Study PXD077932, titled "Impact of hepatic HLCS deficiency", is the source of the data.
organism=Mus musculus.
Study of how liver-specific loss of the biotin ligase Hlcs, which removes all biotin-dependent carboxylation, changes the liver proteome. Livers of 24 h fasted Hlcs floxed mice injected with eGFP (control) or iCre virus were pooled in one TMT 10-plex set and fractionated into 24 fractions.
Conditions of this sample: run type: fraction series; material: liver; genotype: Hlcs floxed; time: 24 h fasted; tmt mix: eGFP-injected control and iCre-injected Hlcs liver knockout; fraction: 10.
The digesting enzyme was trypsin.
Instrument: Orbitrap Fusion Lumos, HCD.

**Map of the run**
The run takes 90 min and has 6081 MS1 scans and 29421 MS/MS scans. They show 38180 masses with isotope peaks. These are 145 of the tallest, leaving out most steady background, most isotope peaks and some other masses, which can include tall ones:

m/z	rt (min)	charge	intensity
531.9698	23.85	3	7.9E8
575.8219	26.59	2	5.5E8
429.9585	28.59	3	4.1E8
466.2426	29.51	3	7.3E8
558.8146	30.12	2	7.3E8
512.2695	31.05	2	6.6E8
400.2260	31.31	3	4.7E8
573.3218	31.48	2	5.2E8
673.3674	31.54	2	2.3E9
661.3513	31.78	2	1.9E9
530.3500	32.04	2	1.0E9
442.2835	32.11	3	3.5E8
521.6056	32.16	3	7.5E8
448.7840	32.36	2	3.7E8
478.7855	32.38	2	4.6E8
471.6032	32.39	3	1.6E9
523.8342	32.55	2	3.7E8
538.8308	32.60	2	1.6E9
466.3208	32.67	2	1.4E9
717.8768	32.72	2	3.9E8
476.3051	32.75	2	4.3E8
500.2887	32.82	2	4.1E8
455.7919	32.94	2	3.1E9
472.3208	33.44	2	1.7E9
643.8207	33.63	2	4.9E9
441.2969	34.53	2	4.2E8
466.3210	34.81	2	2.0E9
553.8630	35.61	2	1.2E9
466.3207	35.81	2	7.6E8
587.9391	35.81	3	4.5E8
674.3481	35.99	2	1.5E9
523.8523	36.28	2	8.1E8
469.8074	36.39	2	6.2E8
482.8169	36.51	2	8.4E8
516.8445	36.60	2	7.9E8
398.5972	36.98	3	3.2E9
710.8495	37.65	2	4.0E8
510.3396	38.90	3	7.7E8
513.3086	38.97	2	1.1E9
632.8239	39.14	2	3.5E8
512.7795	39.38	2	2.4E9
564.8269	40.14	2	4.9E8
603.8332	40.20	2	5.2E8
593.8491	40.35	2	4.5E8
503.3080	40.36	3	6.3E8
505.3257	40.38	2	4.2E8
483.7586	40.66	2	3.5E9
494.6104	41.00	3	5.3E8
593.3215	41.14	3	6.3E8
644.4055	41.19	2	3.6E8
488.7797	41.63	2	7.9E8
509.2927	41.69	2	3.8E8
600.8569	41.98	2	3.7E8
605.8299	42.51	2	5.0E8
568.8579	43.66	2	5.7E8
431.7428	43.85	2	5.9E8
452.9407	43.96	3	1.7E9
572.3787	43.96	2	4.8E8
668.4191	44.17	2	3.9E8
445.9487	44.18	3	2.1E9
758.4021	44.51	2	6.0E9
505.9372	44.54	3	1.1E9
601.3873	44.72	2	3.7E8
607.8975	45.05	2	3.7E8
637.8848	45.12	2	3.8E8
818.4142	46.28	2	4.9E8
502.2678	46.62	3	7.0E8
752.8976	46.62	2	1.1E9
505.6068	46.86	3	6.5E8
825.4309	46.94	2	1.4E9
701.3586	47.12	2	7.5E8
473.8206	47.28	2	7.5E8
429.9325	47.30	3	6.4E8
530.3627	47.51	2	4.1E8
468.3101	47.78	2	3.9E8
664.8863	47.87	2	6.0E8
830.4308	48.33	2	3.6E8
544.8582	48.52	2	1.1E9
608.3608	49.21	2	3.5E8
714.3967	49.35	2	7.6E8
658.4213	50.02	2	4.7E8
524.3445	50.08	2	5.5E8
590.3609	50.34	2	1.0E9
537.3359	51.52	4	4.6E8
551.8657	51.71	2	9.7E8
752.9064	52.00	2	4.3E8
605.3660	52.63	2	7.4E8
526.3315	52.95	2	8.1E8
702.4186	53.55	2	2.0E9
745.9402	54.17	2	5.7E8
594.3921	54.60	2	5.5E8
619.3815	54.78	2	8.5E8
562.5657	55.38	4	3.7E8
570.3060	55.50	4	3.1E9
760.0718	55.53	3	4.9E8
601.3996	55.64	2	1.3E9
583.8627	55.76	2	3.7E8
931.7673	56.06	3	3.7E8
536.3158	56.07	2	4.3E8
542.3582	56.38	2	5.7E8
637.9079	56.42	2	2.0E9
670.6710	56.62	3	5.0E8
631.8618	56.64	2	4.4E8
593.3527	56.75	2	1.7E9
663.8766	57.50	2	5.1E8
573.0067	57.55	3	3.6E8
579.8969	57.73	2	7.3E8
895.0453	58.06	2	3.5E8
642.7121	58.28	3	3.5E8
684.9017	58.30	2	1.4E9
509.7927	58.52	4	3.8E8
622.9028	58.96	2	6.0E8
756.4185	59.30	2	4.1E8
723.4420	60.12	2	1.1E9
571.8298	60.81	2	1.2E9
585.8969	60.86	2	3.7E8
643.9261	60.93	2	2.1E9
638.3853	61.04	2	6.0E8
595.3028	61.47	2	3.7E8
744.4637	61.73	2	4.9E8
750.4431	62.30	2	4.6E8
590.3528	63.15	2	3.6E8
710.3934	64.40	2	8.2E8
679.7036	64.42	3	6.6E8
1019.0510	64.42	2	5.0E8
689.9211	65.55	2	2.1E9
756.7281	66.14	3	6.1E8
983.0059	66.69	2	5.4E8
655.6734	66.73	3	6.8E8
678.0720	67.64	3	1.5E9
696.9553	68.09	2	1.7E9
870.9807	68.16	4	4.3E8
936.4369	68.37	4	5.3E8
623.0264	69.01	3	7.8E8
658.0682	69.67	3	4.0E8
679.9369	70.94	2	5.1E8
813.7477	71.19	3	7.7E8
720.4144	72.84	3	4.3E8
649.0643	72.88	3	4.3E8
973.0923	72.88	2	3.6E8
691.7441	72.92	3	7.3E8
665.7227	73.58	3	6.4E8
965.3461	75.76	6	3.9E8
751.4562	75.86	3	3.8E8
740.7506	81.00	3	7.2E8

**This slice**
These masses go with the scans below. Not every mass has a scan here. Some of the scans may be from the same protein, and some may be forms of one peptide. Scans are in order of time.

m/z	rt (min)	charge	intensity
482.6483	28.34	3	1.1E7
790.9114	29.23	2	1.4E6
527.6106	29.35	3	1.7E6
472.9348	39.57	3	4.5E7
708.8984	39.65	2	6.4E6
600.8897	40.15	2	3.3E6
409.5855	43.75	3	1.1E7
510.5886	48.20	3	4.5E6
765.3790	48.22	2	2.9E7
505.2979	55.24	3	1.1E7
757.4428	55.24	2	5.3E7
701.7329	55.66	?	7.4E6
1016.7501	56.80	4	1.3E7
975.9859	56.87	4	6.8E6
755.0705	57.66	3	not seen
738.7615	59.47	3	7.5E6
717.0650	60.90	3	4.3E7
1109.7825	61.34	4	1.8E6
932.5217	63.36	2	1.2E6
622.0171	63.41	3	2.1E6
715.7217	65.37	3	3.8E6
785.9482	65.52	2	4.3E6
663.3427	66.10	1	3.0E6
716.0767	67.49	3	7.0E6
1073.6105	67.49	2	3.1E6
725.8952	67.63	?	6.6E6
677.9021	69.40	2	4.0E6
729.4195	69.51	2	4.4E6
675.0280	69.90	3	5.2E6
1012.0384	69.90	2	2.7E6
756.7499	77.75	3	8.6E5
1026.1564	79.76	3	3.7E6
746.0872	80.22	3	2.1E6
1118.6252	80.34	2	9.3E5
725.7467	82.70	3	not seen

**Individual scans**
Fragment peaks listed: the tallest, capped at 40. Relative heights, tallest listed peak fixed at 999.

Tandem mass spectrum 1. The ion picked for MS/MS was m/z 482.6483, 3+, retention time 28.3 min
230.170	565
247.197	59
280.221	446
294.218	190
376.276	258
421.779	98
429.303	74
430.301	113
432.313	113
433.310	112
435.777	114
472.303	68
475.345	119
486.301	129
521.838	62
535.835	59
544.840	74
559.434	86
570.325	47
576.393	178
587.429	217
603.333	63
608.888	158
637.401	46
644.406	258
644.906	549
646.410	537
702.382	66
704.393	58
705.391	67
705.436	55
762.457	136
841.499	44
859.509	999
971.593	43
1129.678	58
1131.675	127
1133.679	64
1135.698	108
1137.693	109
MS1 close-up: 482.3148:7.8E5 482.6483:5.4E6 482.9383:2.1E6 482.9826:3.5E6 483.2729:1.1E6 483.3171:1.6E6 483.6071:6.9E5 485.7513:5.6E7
Labelled peaks: 376.276 (y1 +K[TMT6plex]); 475.345 (y2 +V); 576.393 (y3 +T); 705.436 (y4 +E); 762.457 (y5 +G); 859.509 (y6 +P); 587.429 (b1 +[TMT6plex]-K[TMT6plex]); 294.218 (b1(2+)); 435.777 (b4(2+) +PGE); 971.593 (b5 +T); 486.301 (b5(2+)); 535.835 (b6(2+) +V); 841.499 (y6-H2O); 559.434 (a1); 230.170 (cleaved tag)
Candidate sequences:
1. [TMT6plex]-K[TMT6plex]PGETVK[TMT6plex] - 99%
Source protein: Igh protein (Igh, Q99LA6)

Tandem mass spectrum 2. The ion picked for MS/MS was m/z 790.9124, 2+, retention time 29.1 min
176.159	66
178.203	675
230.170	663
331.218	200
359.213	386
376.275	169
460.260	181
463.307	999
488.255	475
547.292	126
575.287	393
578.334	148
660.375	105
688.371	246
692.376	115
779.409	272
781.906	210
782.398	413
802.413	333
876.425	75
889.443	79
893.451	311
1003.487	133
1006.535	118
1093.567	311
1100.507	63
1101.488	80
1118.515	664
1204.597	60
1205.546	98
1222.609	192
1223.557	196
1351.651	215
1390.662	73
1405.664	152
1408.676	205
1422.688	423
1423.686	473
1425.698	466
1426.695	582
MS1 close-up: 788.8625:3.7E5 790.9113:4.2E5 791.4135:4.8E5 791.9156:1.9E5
Labelled peaks: 376.275 (y1 +K[TMT6plex]); 463.307 (y2 +S); 578.334 (y3 +D); 692.376 (y4 +N); 779.409 (y5 +S); 893.451 (y6 +N); 1006.535 (y7 +L); 1093.567 (y8 +S); 547.292 (y8(2+)); 1222.609 (y9 +E); 359.213 (b1 +[TMT6plex]-E); 488.255 (b2 +E); 575.287 (b3 +S); 688.371 (b4 +L); 802.413 (b5 +N); 889.443 (b6 +S); 1003.487 (b7 +N); 1118.515 (b8 +D); 1205.546 (b9 +S); 876.425 (y6-NH3); 1204.597 (y9-H2O); 1100.507 (b8-H2O); 1101.488 (b8-NH3); 331.218 (a1); 460.260 (a2); 660.375 (a4); 781.906 (precursor-H2O(2+)); 782.398 (precursor-NH3(2+)); 230.170 (cleaved tag)
Candidate sequences:
1. [TMT6plex]-EESLNSNDSK[TMT6plex] - 99%
Source protein: Ribosome quality control complex subunit NEMF (Nemf, Q8CCP0)

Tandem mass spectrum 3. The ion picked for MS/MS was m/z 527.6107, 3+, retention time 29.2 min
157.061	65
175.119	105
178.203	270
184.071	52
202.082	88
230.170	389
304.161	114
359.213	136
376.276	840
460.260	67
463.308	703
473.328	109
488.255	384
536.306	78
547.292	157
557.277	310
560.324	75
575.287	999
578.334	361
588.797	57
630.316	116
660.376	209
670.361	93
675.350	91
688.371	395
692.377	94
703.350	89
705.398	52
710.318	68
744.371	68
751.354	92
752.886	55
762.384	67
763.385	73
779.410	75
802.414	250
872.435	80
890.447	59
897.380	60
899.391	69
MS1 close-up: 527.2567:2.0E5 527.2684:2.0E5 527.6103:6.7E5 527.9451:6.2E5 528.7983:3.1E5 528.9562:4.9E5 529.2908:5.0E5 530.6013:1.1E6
The same neutral mass as scan 2, at another charge and at about the same time. The peaks in common include scan 2's b4, b5, y1, y2, y3, y4, y5 and y8(2+).
Labelled peaks: 376.276 (y1 +K[TMT6plex]); 463.308 (y2 +S); 578.334 (y3 +D); 692.377 (y4 +N); 779.410 (y5 +S); 547.292 (y8(2+) +SLN); 359.213 (b1 +[TMT6plex]-E); 488.255 (b2 +E); 575.287 (b3 +S); 688.371 (b4 +L); 802.414 (b5 +N); 560.324 (y3-H2O); 675.350 (y4-NH3); 762.384 (y5-NH3); 557.277 (b3-H2O); 670.361 (b4-H2O); 460.260 (a2); 660.376 (a4); 184.071 (internal-NS-H2O); 202.082 (internal-NS); 230.170 (cleaved tag)
Candidate sequences:
1. [TMT6plex]-EESLNSNDSK[TMT6plex] - 99%
Source protein: Ribosome quality control complex subunit NEMF (Nemf, Q8CCP0)

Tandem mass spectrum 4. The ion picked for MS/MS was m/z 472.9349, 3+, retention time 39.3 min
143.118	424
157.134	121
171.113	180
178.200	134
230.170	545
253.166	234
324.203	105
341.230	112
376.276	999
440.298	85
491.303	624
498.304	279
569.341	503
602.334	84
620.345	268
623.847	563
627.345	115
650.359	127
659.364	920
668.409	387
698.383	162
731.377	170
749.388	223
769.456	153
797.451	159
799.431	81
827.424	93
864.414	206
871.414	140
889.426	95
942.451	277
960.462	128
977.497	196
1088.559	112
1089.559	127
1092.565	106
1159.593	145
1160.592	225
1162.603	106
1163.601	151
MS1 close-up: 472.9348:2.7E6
Labelled peaks: 376.276 (y1 +K[TMT6plex]); 491.303 (y2 +D); 620.345 (y3 +E); 749.388 (y4 +E); 864.414 (y5 +D); 977.497 (y6 +L); 623.847 (y8(2+) +LR); 659.364 (y9(2+) +A); 171.113 (b2 +VA); 440.298 (b4 +LR); 668.409 (b6 +LD); 797.451 (b7 +E); 602.334 (y3-H2O); 731.377 (y4-H2O); 650.359 (y9-H2O(2+)); 143.118 (a2); 769.456 (a7); 341.230 (internal-ALR); 498.304 (internal-LRLD); 230.170 (cleaved tag)
Candidate sequences:
1. VALRLDEEDK[TMT6plex] - 99%
Source protein: Kynureninase (Kynu, Q9CXF0)

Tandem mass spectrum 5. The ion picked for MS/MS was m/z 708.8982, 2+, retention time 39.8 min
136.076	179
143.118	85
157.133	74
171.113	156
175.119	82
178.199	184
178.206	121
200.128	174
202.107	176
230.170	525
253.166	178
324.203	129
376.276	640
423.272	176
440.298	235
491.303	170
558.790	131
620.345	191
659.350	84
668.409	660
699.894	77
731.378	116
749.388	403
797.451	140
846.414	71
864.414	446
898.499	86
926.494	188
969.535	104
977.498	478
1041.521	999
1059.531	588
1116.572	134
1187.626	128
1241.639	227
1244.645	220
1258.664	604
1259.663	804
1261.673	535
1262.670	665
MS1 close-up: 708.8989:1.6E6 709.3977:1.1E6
Same neutral mass as scan 4, at another charge. Recurring here: scan 4's b6, b7, y1, y2, y3, y4, y5 and y6.
Labelled peaks: 376.276 (y1 +K[TMT6plex]); 491.303 (y2 +D); 620.345 (y3 +E); 749.388 (y4 +E); 864.414 (y5 +D); 977.498 (y6 +L); 171.113 (b2 +VA); 440.298 (b4 +LR); 668.409 (b6 +LD); 797.451 (b7 +E); 926.494 (b8 +E); 1041.521 (b9 +D); 731.378 (y4-H2O); 1116.572 (y7-NH3); 558.790 (y7-NH3(2+)); 423.272 (b4-NH3); 143.118 (a2); 898.499 (a8); 699.894 (precursor-H2O(2+)); 230.170 (cleaved tag)
Candidate sequences:
1. VALRLDEEDK[TMT6plex] - 99%
Source protein: Kynureninase (Kynu, Q9CXF0)

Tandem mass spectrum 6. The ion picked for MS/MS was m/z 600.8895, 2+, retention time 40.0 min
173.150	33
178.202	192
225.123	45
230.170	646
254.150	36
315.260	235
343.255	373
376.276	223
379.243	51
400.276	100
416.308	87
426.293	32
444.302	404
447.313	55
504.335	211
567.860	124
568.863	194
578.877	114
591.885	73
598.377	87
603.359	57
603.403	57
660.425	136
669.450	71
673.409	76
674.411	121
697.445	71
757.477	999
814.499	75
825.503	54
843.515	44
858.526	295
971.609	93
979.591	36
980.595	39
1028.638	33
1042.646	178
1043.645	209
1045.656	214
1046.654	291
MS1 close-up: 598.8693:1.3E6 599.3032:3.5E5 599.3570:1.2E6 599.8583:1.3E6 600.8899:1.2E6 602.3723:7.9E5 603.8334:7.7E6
Labelled peaks: 376.276 (y1 +K[TMT6plex]); 504.335 (y2 +Q); 603.403 (y3 +V); 660.425 (y4 +G); 757.477 (y5 +P); 379.243 (y5(2+)); 858.526 (y6 +T); 343.255 (b1 +[TMT6plex]-L); 444.302 (b2 +T); 598.377 (b4 +PG); 697.445 (b5 +V); 825.503 (b6 +Q); 426.293 (b2-H2O); 315.260 (a1); 416.308 (a2); 669.450 (a5); 591.885 (precursor-H2O(2+)); 254.150 (internal-PGV); 230.170 (cleaved tag)
Candidate sequences:
1. [TMT6plex]-LTPGVQK[TMT6plex] - 99%
Source protein: Ribosome quality control complex subunit NEMF (Nemf, Q8CCP0)

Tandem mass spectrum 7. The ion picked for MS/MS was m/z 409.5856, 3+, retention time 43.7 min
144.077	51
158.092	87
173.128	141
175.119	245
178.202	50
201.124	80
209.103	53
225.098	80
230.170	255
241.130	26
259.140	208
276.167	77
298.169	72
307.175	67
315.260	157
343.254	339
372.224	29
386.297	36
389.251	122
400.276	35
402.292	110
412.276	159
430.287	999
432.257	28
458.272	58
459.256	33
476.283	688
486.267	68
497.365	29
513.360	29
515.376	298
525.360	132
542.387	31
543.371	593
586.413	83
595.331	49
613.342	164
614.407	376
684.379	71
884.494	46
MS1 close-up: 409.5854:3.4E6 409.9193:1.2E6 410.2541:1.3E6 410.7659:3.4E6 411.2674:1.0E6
Labelled peaks: 175.119 (y1 +R); 276.167 (y2 +T); 389.251 (y3 +L); 476.283 (y4 +S); 613.342 (y5 +H); 307.175 (y5(2+)); 684.379 (y6 +A); 884.494 (y8 +SL); 343.254 (b1 +[TMT6plex]-I); 430.287 (b2 +S); 543.371 (b3 +L); 614.407 (b4 +A); 158.092 (y1-NH3); 259.140 (y2-NH3); 372.224 (y3-NH3); 458.272 (y4-H2O); 459.256 (y4-NH3); 595.331 (y5-H2O); 298.169 (y5-H2O(2+)); 412.276 (b2-H2O); 525.360 (b3-H2O); 315.260 (a1); 402.292 (a2); 515.376 (a3); 586.413 (a4); 173.128 (internal-SL-CO); 201.124 (internal-SL); 209.103 (internal-AH); 225.098 (internal-HS); 230.170 (cleaved tag)
Candidate sequences:
1. [TMT6plex]-ISLAHSLTR - 99%
Source protein: Complement C3 (C3, P01027)

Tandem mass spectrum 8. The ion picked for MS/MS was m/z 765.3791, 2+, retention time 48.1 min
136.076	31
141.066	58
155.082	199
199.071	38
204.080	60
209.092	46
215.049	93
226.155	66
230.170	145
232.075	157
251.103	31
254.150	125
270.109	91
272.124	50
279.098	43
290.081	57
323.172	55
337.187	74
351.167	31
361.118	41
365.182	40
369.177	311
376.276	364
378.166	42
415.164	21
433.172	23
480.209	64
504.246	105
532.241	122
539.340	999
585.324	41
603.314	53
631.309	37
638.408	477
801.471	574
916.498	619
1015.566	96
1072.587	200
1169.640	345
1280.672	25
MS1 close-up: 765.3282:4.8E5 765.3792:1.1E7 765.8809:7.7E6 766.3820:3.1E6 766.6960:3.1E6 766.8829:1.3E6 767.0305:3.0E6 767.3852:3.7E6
Labelled peaks: 376.276 (y1 +K[TMT6plex]); 539.340 (y2 +Y); 638.408 (y3 +V); 801.471 (y4 +Y); 916.498 (y5 +D); 1015.566 (y6 +V); 1072.587 (y7 +G); 1169.640 (y8 +P); 585.324 (y8(2+)); 232.075 (b2 +AC[Carbamidomethyl]); 361.118 (b3 +E); 1280.672 (y9-H2O); 204.080 (a2); 155.082 (internal-PG); 251.103 (internal-DY-CO); 254.150 (internal-PGV); 272.124 (internal-GVD); 279.098 (internal-DY); 290.081 (internal-C[Carbamidomethyl]E); 369.177 (internal-PGVD); 378.166 (internal-VDY); 532.241 (internal-PGVDY); 631.309 (internal-PGVDYV); 136.076 (imm Y); 230.170 (cleaved tag)
Candidate sequences:
1. AC[Carbamidomethyl]EPGVDYVYK[TMT6plex] - 99%
Source protein: Complement C3 (C3, P01027)

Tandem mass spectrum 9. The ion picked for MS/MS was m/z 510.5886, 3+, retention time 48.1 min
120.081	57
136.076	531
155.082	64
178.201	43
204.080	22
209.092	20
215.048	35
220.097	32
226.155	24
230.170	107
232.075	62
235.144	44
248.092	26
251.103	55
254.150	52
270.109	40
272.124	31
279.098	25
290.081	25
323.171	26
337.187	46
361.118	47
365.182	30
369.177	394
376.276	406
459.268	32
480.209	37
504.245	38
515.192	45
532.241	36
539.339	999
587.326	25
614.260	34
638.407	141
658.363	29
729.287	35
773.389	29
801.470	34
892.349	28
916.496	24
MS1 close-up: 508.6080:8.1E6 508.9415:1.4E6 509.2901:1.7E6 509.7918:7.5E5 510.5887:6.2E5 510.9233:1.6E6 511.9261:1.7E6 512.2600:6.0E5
The same neutral mass as scan 8, in a different charge state and at about the same time. Shared peaks include that scan's b2, b3, y1, y2, y3, y4 and y5.
Labelled peaks: 376.276 (y1 +K[TMT6plex]); 539.339 (y2 +Y); 638.407 (y3 +V); 801.470 (y4 +Y); 916.496 (y5 +D); 232.075 (b2 +AC[Carbamidomethyl]); 361.118 (b3 +E); 515.192 (b5 +PG); 614.260 (b6 +V); 729.287 (b7 +D); 892.349 (b8 +Y); 204.080 (a2); 155.082 (internal-PG); 251.103 (internal-DY-CO); 254.150 (internal-PGV); 272.124 (internal-GVD); 279.098 (internal-DY); 290.081 (internal-C[Carbamidomethyl]E); 369.177 (internal-PGVD); 532.241 (internal-PGVDY); 136.076 (imm Y); 230.170 (cleaved tag)
Candidate sequences:
1. AC[Carbamidomethyl]EPGVDYVYK[TMT6plex] - 99%
Source protein: Complement C3 (C3, P01027)

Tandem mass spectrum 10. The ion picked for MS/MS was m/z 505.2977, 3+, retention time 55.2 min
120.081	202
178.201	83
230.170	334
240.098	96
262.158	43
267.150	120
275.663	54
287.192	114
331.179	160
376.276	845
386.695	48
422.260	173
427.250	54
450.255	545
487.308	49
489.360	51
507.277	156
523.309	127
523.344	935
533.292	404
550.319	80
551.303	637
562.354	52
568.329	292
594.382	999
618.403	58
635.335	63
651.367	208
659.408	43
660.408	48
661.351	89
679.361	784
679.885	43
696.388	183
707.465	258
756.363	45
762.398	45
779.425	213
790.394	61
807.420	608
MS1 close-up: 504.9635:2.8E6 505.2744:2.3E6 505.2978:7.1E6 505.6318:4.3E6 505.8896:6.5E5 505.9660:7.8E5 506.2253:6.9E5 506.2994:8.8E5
Labelled peaks: 376.276 (y1 +K[TMT6plex]); 523.344 (y2 +F); 594.382 (y3 +A); 707.465 (y4 +L); 287.192 (b1 +[TMT6plex]-G); 450.255 (b2 +Y); 551.303 (b3 +T); 679.361 (b4 +Q); 807.420 (b5 +Q); 533.292 (b3-H2O); 661.351 (b4-H2O); 790.394 (b5-NH3); 422.260 (a2); 523.309 (a3); 651.367 (a4); 779.425 (a5); 120.081 (imm F); 230.170 (cleaved tag)
Candidate sequences:
1. [TMT6plex]-GYTQQLAFK[TMT6plex] - 99%
Source protein: Complement C3 (C3, P01027)

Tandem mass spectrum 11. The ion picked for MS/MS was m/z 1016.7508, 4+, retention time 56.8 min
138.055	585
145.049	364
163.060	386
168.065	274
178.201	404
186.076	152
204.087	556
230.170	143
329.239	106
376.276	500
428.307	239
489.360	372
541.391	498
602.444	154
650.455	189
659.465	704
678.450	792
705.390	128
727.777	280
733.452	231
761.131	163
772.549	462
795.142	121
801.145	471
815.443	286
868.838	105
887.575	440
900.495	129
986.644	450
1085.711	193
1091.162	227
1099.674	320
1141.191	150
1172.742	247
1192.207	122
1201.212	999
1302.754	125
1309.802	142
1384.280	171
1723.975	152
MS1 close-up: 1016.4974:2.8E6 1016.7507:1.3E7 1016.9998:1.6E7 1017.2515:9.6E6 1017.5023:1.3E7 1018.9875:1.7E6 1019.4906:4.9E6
Labelled peaks: 376.276 (y1 +K[TMT6plex]); 489.360 (y2 +I); 602.444 (y3 +L); 659.465 (y4 +G); 772.549 (y5 +I); 887.575 (y6 +D); 986.644 (y7 +V); 1085.711 (y8 +V); 1172.742 (y9 +S); 1309.802 (y10 +H); 329.239 (b1 +[TMT6plex]-V); 428.307 (b2 +V); 541.391 (b3 +L); 678.450 (b4 +H); 705.390 (b11-NH3(2+)); 650.455 (a4); 138.055 (HexNAc fragment); 168.065 (HexNAc-2H2O); 186.076 (HexNAc-H2O); 204.087 (HexNAc); 733.452 (Y0(3+)); 801.145 (Y1(3+)); 868.838 (Y2(3+)); 1099.674 (Y0(2+)); 1201.212 (Y1(2+)); 1302.754 (Y2(2+)); 230.170 (cleaved tag)
Candidate sequences:
1. [TMT6plex]-VVLHPN[Glycan:HexNAc2Hex9]HSVVDIGLIK[TMT6plex] isolated at M+1 - 90%
Source protein: Haptoglobin (Hp, Q61646)

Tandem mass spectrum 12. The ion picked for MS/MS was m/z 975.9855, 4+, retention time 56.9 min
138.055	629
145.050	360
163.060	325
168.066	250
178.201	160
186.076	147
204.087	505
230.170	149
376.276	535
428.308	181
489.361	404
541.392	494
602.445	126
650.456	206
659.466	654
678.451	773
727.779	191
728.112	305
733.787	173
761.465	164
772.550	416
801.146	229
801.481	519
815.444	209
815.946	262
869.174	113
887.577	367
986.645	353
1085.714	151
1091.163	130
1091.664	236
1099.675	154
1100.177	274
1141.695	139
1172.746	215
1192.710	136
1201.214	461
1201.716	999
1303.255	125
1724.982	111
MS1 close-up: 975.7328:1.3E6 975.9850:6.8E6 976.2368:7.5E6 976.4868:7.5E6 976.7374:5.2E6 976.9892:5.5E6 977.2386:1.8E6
Labelled peaks: 376.276 (y1 +K[TMT6plex]); 489.361 (y2 +I); 602.445 (y3 +L); 659.466 (y4 +G); 772.550 (y5 +I); 887.577 (y6 +D); 986.645 (y7 +V); 1085.714 (y8 +V); 1172.746 (y9 +S); 428.308 (b2 +[TMT6plex]-VV); 541.392 (b3 +L); 678.451 (b4 +H); 650.456 (a4); 138.055 (HexNAc fragment); 168.066 (HexNAc-2H2O); 186.076 (HexNAc-H2O); 204.087 (HexNAc); 801.146 (Y1(3+)); 1099.675 (Y0(2+)); 1201.214 (Y1(2+)); 230.170 (cleaved tag); 801.481 (Y1(3+)+i); 1100.177 (Y0(2+)+i); 1201.716 (Y1(2+)+i)
Candidate sequences:
1. [TMT6plex]-VVLHPN[Glycan:HexNAc2Hex8]HSVVDIGLIK[TMT6plex] - 90%
Source protein: Haptoglobin (Hp, Q61646)

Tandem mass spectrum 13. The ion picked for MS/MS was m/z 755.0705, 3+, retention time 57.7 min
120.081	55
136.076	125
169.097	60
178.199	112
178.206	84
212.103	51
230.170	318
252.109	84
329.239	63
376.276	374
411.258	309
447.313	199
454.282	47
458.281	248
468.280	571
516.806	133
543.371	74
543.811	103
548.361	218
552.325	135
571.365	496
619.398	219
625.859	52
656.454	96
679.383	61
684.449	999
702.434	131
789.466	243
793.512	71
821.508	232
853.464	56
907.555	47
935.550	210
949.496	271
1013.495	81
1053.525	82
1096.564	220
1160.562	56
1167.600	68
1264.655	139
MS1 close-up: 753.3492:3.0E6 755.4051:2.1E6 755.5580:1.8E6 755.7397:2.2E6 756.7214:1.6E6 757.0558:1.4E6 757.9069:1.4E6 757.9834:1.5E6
Labelled peaks: 376.276 (y1 +K[TMT6plex]); 447.313 (y2 +A); 548.361 (y3 +T); 619.398 (y4 +A); 853.464 (y6 +SM[Oxidation]); 1013.495 (y7 +C[Carbamidomethyl]); 1160.562 (y8 +F); 329.239 (b1 +[TMT6plex]-V); 458.281 (b2 +E); 571.365 (b3 +L); 684.449 (b4 +L); 821.508 (b5 +H); 411.258 (b5(2+)); 935.550 (b6 +N); 468.280 (b6(2+)); 516.806 (b7(2+) +P); 552.325 (b8(2+) +A); 625.859 (b9(2+) +F); 702.434 (y5-CH4SO); 789.466 (y6-CH4SO); 949.496 (y7-CH4SO); 1096.564 (y8-CH4SO); 1167.600 (y9-CH4SO); 1264.655 (y10-CH4SO); 543.811 (b8-NH3(2+)); 543.371 (a3); 656.454 (a4); 793.512 (a5); 907.555 (a6); 169.097 (internal-PA); 212.103 (internal-NP); 252.109 (internal-HN); 120.081 (imm F); 230.170 (cleaved tag)
Candidate sequences:
1. [TMT6plex]-VELLHNPAFC[Carbamidomethyl]SM[Oxidation]ATAK[TMT6plex] - 99%
Source protein: Complement C3 (C3, P01027)

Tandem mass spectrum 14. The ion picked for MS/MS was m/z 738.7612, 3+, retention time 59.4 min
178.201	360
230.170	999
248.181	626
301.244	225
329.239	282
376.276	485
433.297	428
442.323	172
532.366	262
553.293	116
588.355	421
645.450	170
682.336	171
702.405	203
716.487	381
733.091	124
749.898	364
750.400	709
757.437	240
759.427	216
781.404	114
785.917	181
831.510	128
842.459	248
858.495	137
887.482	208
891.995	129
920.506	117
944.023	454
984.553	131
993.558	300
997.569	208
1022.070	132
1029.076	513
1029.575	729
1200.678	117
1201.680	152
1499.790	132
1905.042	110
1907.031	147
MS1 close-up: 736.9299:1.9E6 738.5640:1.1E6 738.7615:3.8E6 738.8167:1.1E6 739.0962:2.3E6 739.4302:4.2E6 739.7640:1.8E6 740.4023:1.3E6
Labelled peaks: 376.276 (y1 +K[TMT6plex]); 433.297 (y2 +G); 532.366 (y3 +V); 645.450 (y4 +L); 716.487 (y5 +A); 831.510 (y6 +D); 1200.678 (y10); 329.239 (b1 +[TMT6plex]-V); 442.323 (b2 +L); 702.405 (b4 +ME); 759.427 (b5 +G); 858.495 (b6 +V); 749.898 (b12(2+)); 997.569 (b7-NH3); 301.244 (a1); 733.091 (precursor-NH3(3+)); 230.170 (cleaved tag); 1201.680 (y10+i)
Candidate sequences:
1. [TMT6plex]-VLMEGVRPSNADALVGK[TMT6plex] - 99%
Source protein: Complement C3 (C3, P01027)

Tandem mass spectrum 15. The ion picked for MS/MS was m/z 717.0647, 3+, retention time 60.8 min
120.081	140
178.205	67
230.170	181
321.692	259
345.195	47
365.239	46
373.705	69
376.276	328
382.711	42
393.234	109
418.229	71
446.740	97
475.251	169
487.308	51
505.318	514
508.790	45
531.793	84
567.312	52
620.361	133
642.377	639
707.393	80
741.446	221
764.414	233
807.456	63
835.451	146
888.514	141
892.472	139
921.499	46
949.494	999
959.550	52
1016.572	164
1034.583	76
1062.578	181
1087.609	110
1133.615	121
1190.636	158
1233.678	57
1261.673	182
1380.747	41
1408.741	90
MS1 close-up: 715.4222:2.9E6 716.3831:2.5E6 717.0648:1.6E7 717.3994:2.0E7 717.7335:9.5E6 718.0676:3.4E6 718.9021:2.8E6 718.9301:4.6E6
Labelled peaks: 376.276 (y1 +K[TMT6plex]); 505.318 (y2 +E); 642.377 (y3 +H); 321.692 (y3(2+)); 741.446 (y4 +V); 888.514 (y5 +F); 959.550 (y6 +A); 1016.572 (y7 +G); 508.790 (y7(2+)); 1087.609 (y8 +A); 393.234 (b1 +[TMT6plex]-Y); 620.361 (b3 +LN); 707.393 (b4 +S); 764.414 (b5 +G); 835.451 (b6 +A); 892.472 (b7 +G); 949.494 (b8 +G); 1062.578 (b9 +L); 1133.615 (b10 +A); 1190.636 (b11 +G); 1261.673 (b12 +A); 1408.741 (b13 +F); 487.308 (y2-H2O); 365.239 (a1); 807.456 (a6); 921.499 (a8); 1034.583 (a9); 1233.678 (a12); 1380.747 (a13); 120.081 (imm F); 230.170 (cleaved tag)
Candidate sequences:
1. [TMT6plex]-YLNSGAGGLAGAFVHEK[TMT6plex] - 99%
Source protein: Kynureninase (Kynu, Q9CXF0)

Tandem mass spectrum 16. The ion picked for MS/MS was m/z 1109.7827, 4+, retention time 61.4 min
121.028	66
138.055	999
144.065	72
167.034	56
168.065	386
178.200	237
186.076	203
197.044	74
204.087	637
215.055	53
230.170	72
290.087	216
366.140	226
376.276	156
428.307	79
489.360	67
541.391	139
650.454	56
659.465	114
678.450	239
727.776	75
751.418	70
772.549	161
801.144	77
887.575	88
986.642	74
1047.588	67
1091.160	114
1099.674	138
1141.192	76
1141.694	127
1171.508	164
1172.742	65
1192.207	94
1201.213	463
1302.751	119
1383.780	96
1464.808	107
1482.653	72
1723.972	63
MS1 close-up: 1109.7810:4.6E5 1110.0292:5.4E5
Labelled peaks: 376.276 (y1 +K[TMT6plex]); 489.360 (y2 +I); 659.465 (y4 +GL); 772.549 (y5 +I); 887.575 (y6 +D); 986.642 (y7 +V); 1172.742 (y9 +SV); 428.307 (b2 +[TMT6plex]-VV); 541.391 (b3 +L); 678.450 (b4 +H); 650.454 (a4); 138.055 (HexNAc fragment); 144.065 (HexNAc fragment); 168.065 (HexNAc-2H2O); 186.076 (HexNAc-H2O); 204.087 (HexNAc); 290.087 (NeuGc-H2O); 366.140 (HexHexNAc); 801.144 (Y1(3+)); 1099.674 (Y0(2+)); 1201.213 (Y1(2+)); 1302.751 (Y2(2+)); 1383.780 (Y3(2+)); 1464.808 (Y4(2+)); 230.170 (cleaved tag)
Candidate sequences:
1. [TMT6plex]-VVLHPN[Glycan:HexNAc4Hex5NeuGc2]HSVVDIGLIK[TMT6plex] isolated at M+1 - 90%
Source protein: Haptoglobin (Hp, Q61646)

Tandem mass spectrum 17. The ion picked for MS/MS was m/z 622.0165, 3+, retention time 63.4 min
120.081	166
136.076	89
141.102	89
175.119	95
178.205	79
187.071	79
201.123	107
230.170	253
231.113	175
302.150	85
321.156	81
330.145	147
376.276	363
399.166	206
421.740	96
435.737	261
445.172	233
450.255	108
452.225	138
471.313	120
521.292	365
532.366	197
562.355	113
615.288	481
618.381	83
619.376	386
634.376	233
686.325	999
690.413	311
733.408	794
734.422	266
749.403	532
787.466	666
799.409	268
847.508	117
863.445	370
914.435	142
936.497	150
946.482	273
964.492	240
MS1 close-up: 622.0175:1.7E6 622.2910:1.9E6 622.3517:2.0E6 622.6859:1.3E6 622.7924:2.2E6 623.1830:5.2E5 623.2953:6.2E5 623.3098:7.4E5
Labelled peaks: 376.276 (y1 +K[TMT6plex]); 532.366 (y3 +GV); 734.422 (y5 +SD); 847.508 (y6 +I); 471.313 (b3 +[TMT6plex]-AAV); 618.381 (b4 +F); 733.408 (b5 +N[Deamidated]); 435.737 (b6(2+) +H); 120.081 (imm F); 230.170 (cleaved tag)
Candidate sequences:
1. [TMT6plex]-AAVFN[Deamidated]HFISDGVK[TMT6plex] - 98%
Source protein: Complement C3 (C3, P01027)

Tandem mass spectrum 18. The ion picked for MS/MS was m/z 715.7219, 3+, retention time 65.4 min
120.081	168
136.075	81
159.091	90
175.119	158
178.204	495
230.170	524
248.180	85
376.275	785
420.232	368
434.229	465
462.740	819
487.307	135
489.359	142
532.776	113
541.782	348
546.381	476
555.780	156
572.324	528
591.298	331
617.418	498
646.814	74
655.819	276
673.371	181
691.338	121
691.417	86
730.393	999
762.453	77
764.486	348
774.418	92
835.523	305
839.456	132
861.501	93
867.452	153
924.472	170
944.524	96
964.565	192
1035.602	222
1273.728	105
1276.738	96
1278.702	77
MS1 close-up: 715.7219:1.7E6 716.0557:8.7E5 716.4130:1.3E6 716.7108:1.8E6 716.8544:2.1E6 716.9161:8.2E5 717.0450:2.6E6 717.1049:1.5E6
Labelled peaks: 376.275 (y1 +K[TMT6plex]); 489.359 (y2 +I); 546.381 (y3 +G); 617.418 (y4 +A); 764.486 (y5 +F); 835.523 (y6 +A); 964.565 (y7 +E); 1035.602 (y8 +A); 1278.702 (y10 +GW); 572.324 (b4); 673.371 (b5 +T); 730.393 (b6 +G); 867.452 (b7 +H); 434.229 (b7(2+)); 924.472 (b8 +G); 462.740 (b8(2+)); 555.780 (b9(2+) +W); 591.298 (b10(2+) +A); 655.819 (b11(2+) +E); 691.338 (b12(2+) +A); 646.814 (b11-H2O(2+)); 839.456 (a7); 120.081 (imm F); 159.091 (imm W); 230.170 (cleaved tag)
Candidate sequences:
1. [TMT6plex]-GLGDTGHGWAEAFAGIK[TMT6plex] - 99%
Source protein: Acyl-protein thioesterase 1 (Lypla1, P97823)

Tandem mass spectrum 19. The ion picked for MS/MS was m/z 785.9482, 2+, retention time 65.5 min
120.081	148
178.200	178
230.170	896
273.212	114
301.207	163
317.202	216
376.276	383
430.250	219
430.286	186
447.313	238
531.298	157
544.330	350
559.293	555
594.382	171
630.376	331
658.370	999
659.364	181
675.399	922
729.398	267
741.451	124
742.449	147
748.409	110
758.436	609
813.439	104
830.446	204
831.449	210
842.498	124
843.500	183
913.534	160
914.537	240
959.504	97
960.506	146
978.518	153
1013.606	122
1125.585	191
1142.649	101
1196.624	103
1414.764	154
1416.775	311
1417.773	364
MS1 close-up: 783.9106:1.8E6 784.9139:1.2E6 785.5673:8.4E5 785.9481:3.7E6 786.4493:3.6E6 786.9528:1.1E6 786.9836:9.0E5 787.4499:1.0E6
Labelled peaks: 376.276 (y1 +K[TMT6plex]); 447.313 (y2 +A); 594.382 (y3 +F); 741.451 (y4 +F); 842.498 (y5 +T); 913.534 (y6 +A); 301.207 (b1 +[TMT6plex]-A); 430.250 (b2 +E); 559.293 (b3 +E); 729.398 (b5 +VA); 830.446 (b6 +T); 430.286 (y2-NH3); 959.504 (b7-H2O); 273.212 (a1); 531.298 (a3); 120.081 (imm F); 230.170 (cleaved tag); 831.449 (b6+i)
Candidate sequences:
1. [TMT6plex]-AEEVATFFAK[TMT6plex] - 99%
Source protein: DNA topoisomerase 1 (Top1, Q04750)

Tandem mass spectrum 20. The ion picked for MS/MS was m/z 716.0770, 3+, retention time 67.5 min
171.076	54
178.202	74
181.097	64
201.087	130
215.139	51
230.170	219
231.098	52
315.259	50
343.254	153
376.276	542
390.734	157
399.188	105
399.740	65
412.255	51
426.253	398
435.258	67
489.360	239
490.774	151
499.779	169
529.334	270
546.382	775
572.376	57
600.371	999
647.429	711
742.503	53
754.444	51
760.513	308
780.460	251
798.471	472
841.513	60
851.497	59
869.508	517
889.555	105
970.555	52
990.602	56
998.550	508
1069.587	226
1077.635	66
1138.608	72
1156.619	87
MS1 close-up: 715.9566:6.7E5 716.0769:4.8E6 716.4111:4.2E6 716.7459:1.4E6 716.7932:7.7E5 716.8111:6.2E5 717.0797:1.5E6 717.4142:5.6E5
Labelled peaks: 376.276 (y1 +K[TMT6plex]); 489.360 (y2 +L); 546.382 (y3 +G); 647.429 (y4 +T); 760.513 (y5 +L); 889.555 (y6 +E); 990.602 (y7 +T); 1077.635 (y8 +S); 343.254 (b1 +[TMT6plex]-I); 529.334 (b2 +W); 600.371 (b3 +A); 798.471 (b5 +PT); 869.508 (b6 +A); 998.550 (b7 +E); 1069.587 (b8 +A); 1156.619 (b9 +S); 742.503 (y5-H2O); 780.460 (b5-H2O); 851.497 (b6-H2O); 1138.608 (b9-H2O); 315.259 (a1); 572.376 (a3); 841.513 (a6); 970.555 (a7); 201.087 (internal-AE); 215.139 (internal-LT); 231.098 (internal-TE); 399.188 (internal-PTAE); 230.170 (cleaved tag)
Candidate sequences:
1. [TMT6plex]-IWAPTAEASTELTGLK[TMT6plex] - 99%
Source protein: DDB1- and CUL4-associated factor 8 (Dcaf8, Q8N7N5)

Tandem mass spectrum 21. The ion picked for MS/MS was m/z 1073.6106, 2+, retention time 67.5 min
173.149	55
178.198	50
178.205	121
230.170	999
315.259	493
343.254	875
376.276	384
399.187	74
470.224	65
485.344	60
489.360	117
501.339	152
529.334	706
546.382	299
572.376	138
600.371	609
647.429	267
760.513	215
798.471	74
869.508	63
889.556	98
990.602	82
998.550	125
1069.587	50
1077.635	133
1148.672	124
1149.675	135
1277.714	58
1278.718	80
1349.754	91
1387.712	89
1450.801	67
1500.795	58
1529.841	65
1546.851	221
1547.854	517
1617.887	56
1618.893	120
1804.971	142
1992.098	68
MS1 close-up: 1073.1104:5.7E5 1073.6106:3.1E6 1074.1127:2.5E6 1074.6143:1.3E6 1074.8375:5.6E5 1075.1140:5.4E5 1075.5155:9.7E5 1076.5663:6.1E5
Same neutral mass as scan 20, at another charge and at about the same time. Shared peaks include scan 20's y1, y2, y3, y4, y5, y6, y7 and y8.
Labelled peaks: 376.276 (y1 +K[TMT6plex]); 489.360 (y2 +L); 546.382 (y3 +G); 647.429 (y4 +T); 760.513 (y5 +L); 889.556 (y6 +E); 990.602 (y7 +T); 1077.635 (y8 +S); 1148.672 (y9 +A); 1277.714 (y10 +E); 1546.851 (y13 +PTA); 1617.887 (y14 +A); 343.254 (b1 +[TMT6plex]-I); 529.334 (b2 +W); 600.371 (b3 +A); 798.471 (b5 +PT); 869.508 (b6 +A); 998.550 (b7 +E); 1069.587 (b8 +A); 315.259 (a1); 501.339 (a2); 572.376 (a3); 399.187 (internal-PTAE); 470.224 (internal-PTAEA); 230.170 (cleaved tag); 1149.675 (y9+i); 1278.718 (y10+i)
Candidate sequences:
1. [TMT6plex]-IWAPTAEASTELTGLK[TMT6plex] - 99%
Source protein: DDB1- and CUL4-associated factor 8 (Dcaf8, Q8N7N5)

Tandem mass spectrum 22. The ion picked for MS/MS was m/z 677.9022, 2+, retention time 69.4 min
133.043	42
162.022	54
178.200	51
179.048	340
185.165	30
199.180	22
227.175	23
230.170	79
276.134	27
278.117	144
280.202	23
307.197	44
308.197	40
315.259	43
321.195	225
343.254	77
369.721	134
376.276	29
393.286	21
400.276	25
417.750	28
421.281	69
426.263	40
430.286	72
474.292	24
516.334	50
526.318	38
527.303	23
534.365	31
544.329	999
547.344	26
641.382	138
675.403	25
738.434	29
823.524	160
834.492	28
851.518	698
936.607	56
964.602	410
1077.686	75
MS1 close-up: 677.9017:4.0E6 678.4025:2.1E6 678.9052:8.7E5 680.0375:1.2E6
Labelled peaks: 179.048 (y1 +C[Carbamidomethyl]); 278.117 (y2 +V); 343.254 (b1 +[TMT6plex]-I); 430.286 (b2 +S); 544.329 (b3 +N); 641.382 (b4 +P); 738.434 (b5 +P); 851.518 (b6 +I); 964.602 (b7 +L); 1077.686 (b8 +L); 526.318 (b3-H2O); 527.303 (b3-NH3); 834.492 (b6-NH3); 315.259 (a1); 516.334 (a3); 823.524 (a6); 936.607 (a7); 199.180 (internal-IL-CO); 227.175 (internal-IL); 308.197 (internal-PPI); 421.281 (internal-PPIL); 534.365 (internal-PPILL); 133.043 (imm C(cam)); 230.170 (cleaved tag)
Candidate sequences:
1. [TMT6plex]-ISNPPILLVC[Carbamidomethyl] - 99%
Source protein: Kynureninase (Kynu, Q9CXF0)

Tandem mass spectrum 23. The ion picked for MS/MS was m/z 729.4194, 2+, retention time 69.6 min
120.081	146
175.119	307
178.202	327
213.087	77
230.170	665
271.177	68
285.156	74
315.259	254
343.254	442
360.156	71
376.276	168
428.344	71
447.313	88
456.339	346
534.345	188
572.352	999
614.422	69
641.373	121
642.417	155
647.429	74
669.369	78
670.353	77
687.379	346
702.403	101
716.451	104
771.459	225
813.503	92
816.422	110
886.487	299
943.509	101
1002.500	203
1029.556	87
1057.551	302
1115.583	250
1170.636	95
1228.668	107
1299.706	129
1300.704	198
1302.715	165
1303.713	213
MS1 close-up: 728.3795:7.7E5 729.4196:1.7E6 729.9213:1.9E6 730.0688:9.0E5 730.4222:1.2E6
Labelled peaks: 175.119 (y1 +R); 572.352 (y5); 687.379 (y6 +N[Deamidated]); 816.422 (y7 +E); 1002.500 (y8 +W); 1115.583 (y9 +L); 343.254 (b1 +[TMT6plex]-L); 456.339 (b2 +L); 642.417 (b3 +W); 771.459 (b4 +E); 886.487 (b5 +N[Deamidated]); 943.509 (b6 +G); 1057.551 (b7 +N); 1170.636 (b8 +L); 271.177 (y2-NH3); 670.353 (y6-NH3); 315.259 (a1); 428.344 (a2); 614.422 (a3); 1029.556 (a7); 285.156 (internal-GNL); 230.170 (cleaved tag)
Candidate sequences:
1. [TMT6plex]-LLWEN[Deamidated]GNLLR - 99%
Source protein: Complement C3 (C3, P01027)

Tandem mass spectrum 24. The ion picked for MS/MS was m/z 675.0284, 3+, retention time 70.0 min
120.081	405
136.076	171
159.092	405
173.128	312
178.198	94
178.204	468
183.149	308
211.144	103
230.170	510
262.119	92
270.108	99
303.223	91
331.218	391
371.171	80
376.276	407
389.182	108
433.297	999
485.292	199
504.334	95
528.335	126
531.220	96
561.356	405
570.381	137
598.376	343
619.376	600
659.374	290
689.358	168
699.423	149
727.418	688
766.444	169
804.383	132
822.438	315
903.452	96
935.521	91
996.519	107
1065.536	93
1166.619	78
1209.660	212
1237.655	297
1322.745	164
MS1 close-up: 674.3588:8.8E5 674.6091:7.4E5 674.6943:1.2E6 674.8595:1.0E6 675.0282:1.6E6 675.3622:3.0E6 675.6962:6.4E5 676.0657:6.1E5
Labelled peaks: 376.276 (y1 +K[TMT6plex]); 433.297 (y2 +G); 619.376 (y3 +W); 766.444 (y4 +F); 331.218 (b1 +[TMT6plex]-T); 485.292 (b3 +PG); 598.376 (b4 +L); 727.418 (b5 +E); 996.519 (b8 +PN[Deamidated]G); 303.223 (a1); 570.381 (a4); 699.423 (a5); 262.119 (internal-FN); 270.108 (internal-PN[Deamidated]G); 531.220 (internal-PN[Deamidated]GFN); 120.081 (imm F); 159.092 (imm W); 230.170 (cleaved tag)
Candidate sequences:
1. [TMT6plex]-TPGLEPN[Deamidated]GFNFWGK[TMT6plex] - 95%
Source protein: Tryptophan 2,3-dioxygenase (Tdo2, P48776)

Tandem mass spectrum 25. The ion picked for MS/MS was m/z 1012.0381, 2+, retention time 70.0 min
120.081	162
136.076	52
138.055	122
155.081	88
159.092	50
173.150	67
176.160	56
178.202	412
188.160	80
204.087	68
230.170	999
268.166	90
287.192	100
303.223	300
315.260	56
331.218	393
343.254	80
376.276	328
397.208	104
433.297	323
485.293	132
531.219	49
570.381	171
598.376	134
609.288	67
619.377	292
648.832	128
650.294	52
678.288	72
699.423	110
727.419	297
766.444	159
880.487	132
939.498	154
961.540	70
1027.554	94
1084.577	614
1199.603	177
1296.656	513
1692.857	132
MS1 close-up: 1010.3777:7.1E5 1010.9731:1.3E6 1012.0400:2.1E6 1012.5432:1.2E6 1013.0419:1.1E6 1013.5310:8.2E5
Same neutral mass as scan 24, at another charge and at about the same time. Recurring here: scan 24's b1, b3, b4, b5, y1, y2, y3 and y4.
Labelled peaks: 376.276 (y1 +K[TMT6plex]); 433.297 (y2 +G); 619.377 (y3 +W); 766.444 (y4 +F); 880.487 (y5 +N); 1027.554 (y6 +F); 1084.577 (y7 +G); 1199.603 (y8 +N[Deamidated]); 1296.656 (y9 +P); 648.832 (y9(2+)); 1692.857 (y13); 331.218 (b1 +[TMT6plex]-T); 485.293 (b3 +PG); 598.376 (b4 +L); 727.419 (b5 +E); 939.498 (b7 +PN[Deamidated]); 303.223 (a1); 570.381 (a4); 699.423 (a5); 155.081 (internal-PG); 268.166 (internal-PGL); 397.208 (internal-PGLE); 531.219 (internal-PN[Deamidated]GFN); 609.288 (internal-PGLEPN[Deamidated]); 678.288 (internal-PN[Deamidated]GFNF); 120.081 (imm F); 159.092 (imm W); 230.170 (cleaved tag)
Candidate sequences:
1. [TMT6plex]-TPGLEPN[Deamidated]GFNFWGK[TMT6plex] - 99%
Source protein: Tryptophan 2,3-dioxygenase (Tdo2, P48776)

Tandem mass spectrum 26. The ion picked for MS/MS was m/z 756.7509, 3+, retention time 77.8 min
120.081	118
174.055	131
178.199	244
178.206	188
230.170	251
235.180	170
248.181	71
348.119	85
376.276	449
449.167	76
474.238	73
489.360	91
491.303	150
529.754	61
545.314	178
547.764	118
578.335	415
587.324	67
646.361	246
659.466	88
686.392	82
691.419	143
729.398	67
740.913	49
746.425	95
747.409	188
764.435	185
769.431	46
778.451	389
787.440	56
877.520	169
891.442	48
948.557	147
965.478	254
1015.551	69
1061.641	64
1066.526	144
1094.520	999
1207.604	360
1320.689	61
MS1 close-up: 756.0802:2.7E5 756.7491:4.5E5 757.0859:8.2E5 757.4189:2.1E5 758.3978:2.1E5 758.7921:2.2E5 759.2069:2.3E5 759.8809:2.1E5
Labelled peaks: 376.276 (y1 +K[TMT6plex]); 491.303 (y2 +D); 578.335 (y3 +S); 691.419 (y4 +L); 778.451 (y5 +S); 877.520 (y6 +V); 948.557 (y7 +A); 1061.641 (y8 +L); 545.314 (b3 +[TMT6plex]-DSI); 646.361 (b4 +T); 747.409 (b5 +T); 965.478 (b6 +W[Dioxidation]); 1094.520 (b7 +E); 1207.604 (b8 +I); 1320.689 (b9 +L); 729.398 (b5-H2O); 1066.526 (a7); 348.119 (internal-W[Dioxidation]E); 449.167 (internal-TW[Dioxidation]E); 230.170 (cleaved tag)
Candidate sequences:
1. [TMT6plex]-DSITTW[Dioxidation]EILAVSLSDK[TMT6plex] - 90%
Source protein: Complement C3 (C3, P01027)

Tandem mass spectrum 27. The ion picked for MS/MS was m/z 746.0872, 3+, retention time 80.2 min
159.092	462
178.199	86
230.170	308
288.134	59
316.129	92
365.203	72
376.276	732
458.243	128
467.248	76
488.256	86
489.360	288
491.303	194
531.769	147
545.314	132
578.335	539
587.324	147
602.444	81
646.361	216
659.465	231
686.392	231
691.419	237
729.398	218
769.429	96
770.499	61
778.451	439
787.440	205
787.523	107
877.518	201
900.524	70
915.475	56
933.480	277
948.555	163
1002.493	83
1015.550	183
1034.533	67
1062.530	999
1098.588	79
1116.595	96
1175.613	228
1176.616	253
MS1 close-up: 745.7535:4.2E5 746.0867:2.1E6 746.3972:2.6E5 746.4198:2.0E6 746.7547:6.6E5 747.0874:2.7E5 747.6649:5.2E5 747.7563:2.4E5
Relative to scan 26, this peptide measures about 31.99 Da lighter. Recurring here: that scan's b4, y1, y2, y3, y4, y5, y6 and y7. Moved by the same mass: that scan's b6 to 933.480, b7 to 1062.530, b8 to 1175.613.
Labelled peaks: 376.276 (y1 +K[TMT6plex]); 491.303 (y2 +D); 578.335 (y3 +S); 691.419 (y4 +L); 778.451 (y5 +S); 877.518 (y6 +V); 948.555 (y7 +A); 545.314 (b3 +[TMT6plex]-DSI); 646.361 (b4 +T); 933.480 (b6 +TW); 1062.530 (b7 +E); 1175.613 (b8 +I); 787.440 (y12-NH3(2+)); 729.398 (b5-H2O); 915.475 (b6-H2O); 1034.533 (a7); 288.134 (internal-TW); 316.129 (internal-WE); 159.092 (imm W); 230.170 (cleaved tag); 1176.616 (b8+i)
Candidate sequences:
1. [TMT6plex]-DSITTWEILAVSLSDK[TMT6plex] - 99%
Source protein: Complement C3 (C3, P01027)

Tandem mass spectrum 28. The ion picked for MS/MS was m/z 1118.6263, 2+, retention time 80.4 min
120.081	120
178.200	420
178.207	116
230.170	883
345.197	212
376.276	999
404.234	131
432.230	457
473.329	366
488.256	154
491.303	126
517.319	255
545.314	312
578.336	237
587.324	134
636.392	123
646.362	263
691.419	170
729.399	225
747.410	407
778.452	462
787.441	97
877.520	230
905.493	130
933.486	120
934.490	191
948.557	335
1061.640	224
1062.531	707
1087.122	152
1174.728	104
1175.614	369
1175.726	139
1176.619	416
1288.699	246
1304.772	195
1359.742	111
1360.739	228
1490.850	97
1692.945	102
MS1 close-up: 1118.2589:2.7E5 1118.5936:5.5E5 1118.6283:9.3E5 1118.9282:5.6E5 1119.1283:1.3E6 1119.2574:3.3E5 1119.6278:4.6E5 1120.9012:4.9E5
Same neutral mass as scan 27, in a different charge state and at about the same time. Shared peaks include that scan's b8, y1, y2, y3, y4, y5, y6 and y7.
Labelled peaks: 376.276 (y1 +K[TMT6plex]); 491.303 (y2 +D); 578.336 (y3 +S); 691.419 (y4 +L); 778.452 (y5 +S); 877.520 (y6 +V); 948.557 (y7 +A); 1061.640 (y8 +L); 1174.728 (y9 +I); 345.197 (b1 +[TMT6plex]-D); 432.230 (b2 +S); 545.314 (b3 +I); 646.362 (b4 +T); 747.410 (b5 +T); 933.486 (b6 +W); 1062.531 (b7 +E); 1175.614 (b8 +I); 1288.699 (b9 +L); 1359.742 (b10 +A); 787.441 (y12-NH3(2+)); 729.399 (b5-H2O); 404.234 (a2); 517.319 (a3); 905.493 (a6); 230.170 (cleaved tag); 1175.726 (y9+i); 1176.619 (b8+i)
Candidate sequences:
1. [TMT6plex]-DSITTWEILAVSLSDK[TMT6plex] - 99%
Source protein: Complement C3 (C3, P01027)

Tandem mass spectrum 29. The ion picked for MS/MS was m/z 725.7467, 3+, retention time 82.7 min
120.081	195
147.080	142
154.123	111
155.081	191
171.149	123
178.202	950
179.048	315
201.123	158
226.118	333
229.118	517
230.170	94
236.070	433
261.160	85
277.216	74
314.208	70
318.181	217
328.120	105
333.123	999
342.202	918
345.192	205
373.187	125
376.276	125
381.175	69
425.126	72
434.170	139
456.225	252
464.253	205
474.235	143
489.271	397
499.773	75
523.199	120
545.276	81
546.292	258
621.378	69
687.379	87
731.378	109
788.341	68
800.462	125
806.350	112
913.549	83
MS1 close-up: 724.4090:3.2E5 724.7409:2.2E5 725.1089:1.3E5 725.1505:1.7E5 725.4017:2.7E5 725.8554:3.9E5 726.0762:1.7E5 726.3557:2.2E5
Labelled peaks: 687.379 (y6); 800.462 (y7 +I); 913.549 (y8 +L); 545.276 (b3 +[TMT6plex]-EAD); 731.378 (b5 +VS); 120.081 (imm F); 230.170 (cleaved tag)
Candidate sequences:
1. [TMT6plex]-EADVSLTAFVLIALQEAR - 90%
Source protein: Complement C3 (C3, P01027)

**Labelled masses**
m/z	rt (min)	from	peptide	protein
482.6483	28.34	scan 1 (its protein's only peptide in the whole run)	[TMT6plex]-K[TMT6plex]PGETVK[TMT6plex]	Igh (rests on one peptide)
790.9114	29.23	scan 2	[TMT6plex]-EESLNSNDSK[TMT6plex]	Nemf
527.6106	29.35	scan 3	[TMT6plex]-EESLNSNDSK[TMT6plex]	Nemf
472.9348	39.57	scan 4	VALRLDEEDK[TMT6plex]	Kynu
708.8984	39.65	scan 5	VALRLDEEDK[TMT6plex]	Kynu
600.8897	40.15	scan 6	[TMT6plex]-LTPGVQK[TMT6plex]	Nemf
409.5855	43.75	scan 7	[TMT6plex]-ISLAHSLTR	C3
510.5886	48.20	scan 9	AC[Carbamidomethyl]EPGVDYVYK[TMT6plex]	C3
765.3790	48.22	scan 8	AC[Carbamidomethyl]EPGVDYVYK[TMT6plex]	C3
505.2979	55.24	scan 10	[TMT6plex]-GYTQQLAFK[TMT6plex]	C3
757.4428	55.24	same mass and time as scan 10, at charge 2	[TMT6plex]-GYTQQLAFK[TMT6plex]	C3
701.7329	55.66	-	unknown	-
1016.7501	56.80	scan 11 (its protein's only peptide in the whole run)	[TMT6plex]-VVLHPN[Glycan:HexNAc2Hex9]HSVVDIGLIK[TMT6plex] isolated at M+1	Hp (rests on one peptide)
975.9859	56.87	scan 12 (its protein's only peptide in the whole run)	[TMT6plex]-VVLHPN[Glycan:HexNAc2Hex8]HSVVDIGLIK[TMT6plex]	Hp (rests on one peptide)
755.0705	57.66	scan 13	[TMT6plex]-VELLHNPAFC[Carbamidomethyl]SM[Oxidation]ATAK[TMT6plex]	C3
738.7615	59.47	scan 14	[TMT6plex]-VLMEGVRPSNADALVGK[TMT6plex]	C3
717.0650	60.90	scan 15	[TMT6plex]-YLNSGAGGLAGAFVHEK[TMT6plex]	Kynu
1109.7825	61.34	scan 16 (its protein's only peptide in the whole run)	[TMT6plex]-VVLHPN[Glycan:HexNAc4Hex5NeuGc2]HSVVDIGLIK[TMT6plex] isolated at M+1	Hp (rests on one peptide)
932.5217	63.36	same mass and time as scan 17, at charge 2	[TMT6plex]-AAVFN[Deamidated]HFISDGVK[TMT6plex]	C3
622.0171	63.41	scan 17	[TMT6plex]-AAVFN[Deamidated]HFISDGVK[TMT6plex]	C3
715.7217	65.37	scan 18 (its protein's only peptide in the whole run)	[TMT6plex]-GLGDTGHGWAEAFAGIK[TMT6plex]	Lypla1 (rests on one peptide)
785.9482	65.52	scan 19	[TMT6plex]-AEEVATFFAK[TMT6plex]	Top1
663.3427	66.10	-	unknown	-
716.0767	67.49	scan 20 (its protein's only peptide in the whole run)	[TMT6plex]-IWAPTAEASTELTGLK[TMT6plex]	Dcaf8 (rests on one peptide)
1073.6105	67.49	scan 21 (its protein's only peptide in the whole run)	[TMT6plex]-IWAPTAEASTELTGLK[TMT6plex]	Dcaf8 (rests on one peptide)
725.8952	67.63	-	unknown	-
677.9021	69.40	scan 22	[TMT6plex]-ISNPPILLVC[Carbamidomethyl]	Kynu
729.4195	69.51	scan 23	[TMT6plex]-LLWEN[Deamidated]GNLLR	C3
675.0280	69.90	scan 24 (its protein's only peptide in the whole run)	[TMT6plex]-TPGLEPN[Deamidated]GFNFWGK[TMT6plex]	Tdo2 (rests on one peptide)
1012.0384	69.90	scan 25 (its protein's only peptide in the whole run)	[TMT6plex]-TPGLEPN[Deamidated]GFNFWGK[TMT6plex]	Tdo2 (rests on one peptide)
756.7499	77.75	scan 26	[TMT6plex]-DSITTW[Dioxidation]EILAVSLSDK[TMT6plex]	C3
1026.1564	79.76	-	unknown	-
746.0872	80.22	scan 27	[TMT6plex]-DSITTWEILAVSLSDK[TMT6plex]	C3
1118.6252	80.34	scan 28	[TMT6plex]-DSITTWEILAVSLSDK[TMT6plex]	C3
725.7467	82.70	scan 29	[TMT6plex]-EADVSLTAFVLIALQEAR	C3

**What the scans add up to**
- Scans 2, 3 and 6: 2 peptides of Ribosome quality control complex subunit NEMF (Nemf, Q8CCP0). These scans cover residues 789-798 and 1003-1009 of its 1064 residues.
- Scans 4, 5, 15 and 22: 3 peptides of Kynureninase (Kynu, Q9CXF0). These scans cover residues 29-38, 277-293 and 331-340 of its 464 residues.
- Scans 7, 8, 9, 10, 13, 14, 17, 23, 26, 27, 28 and 29: 9 peptides of Complement C3 (C3, P01027). These scans cover residues 283-291, 307-323, 797-812, 864-879, 914-926, 1052-1060, 1138-1155, 1311-1320 and 1536-1546 of its 1663 residues.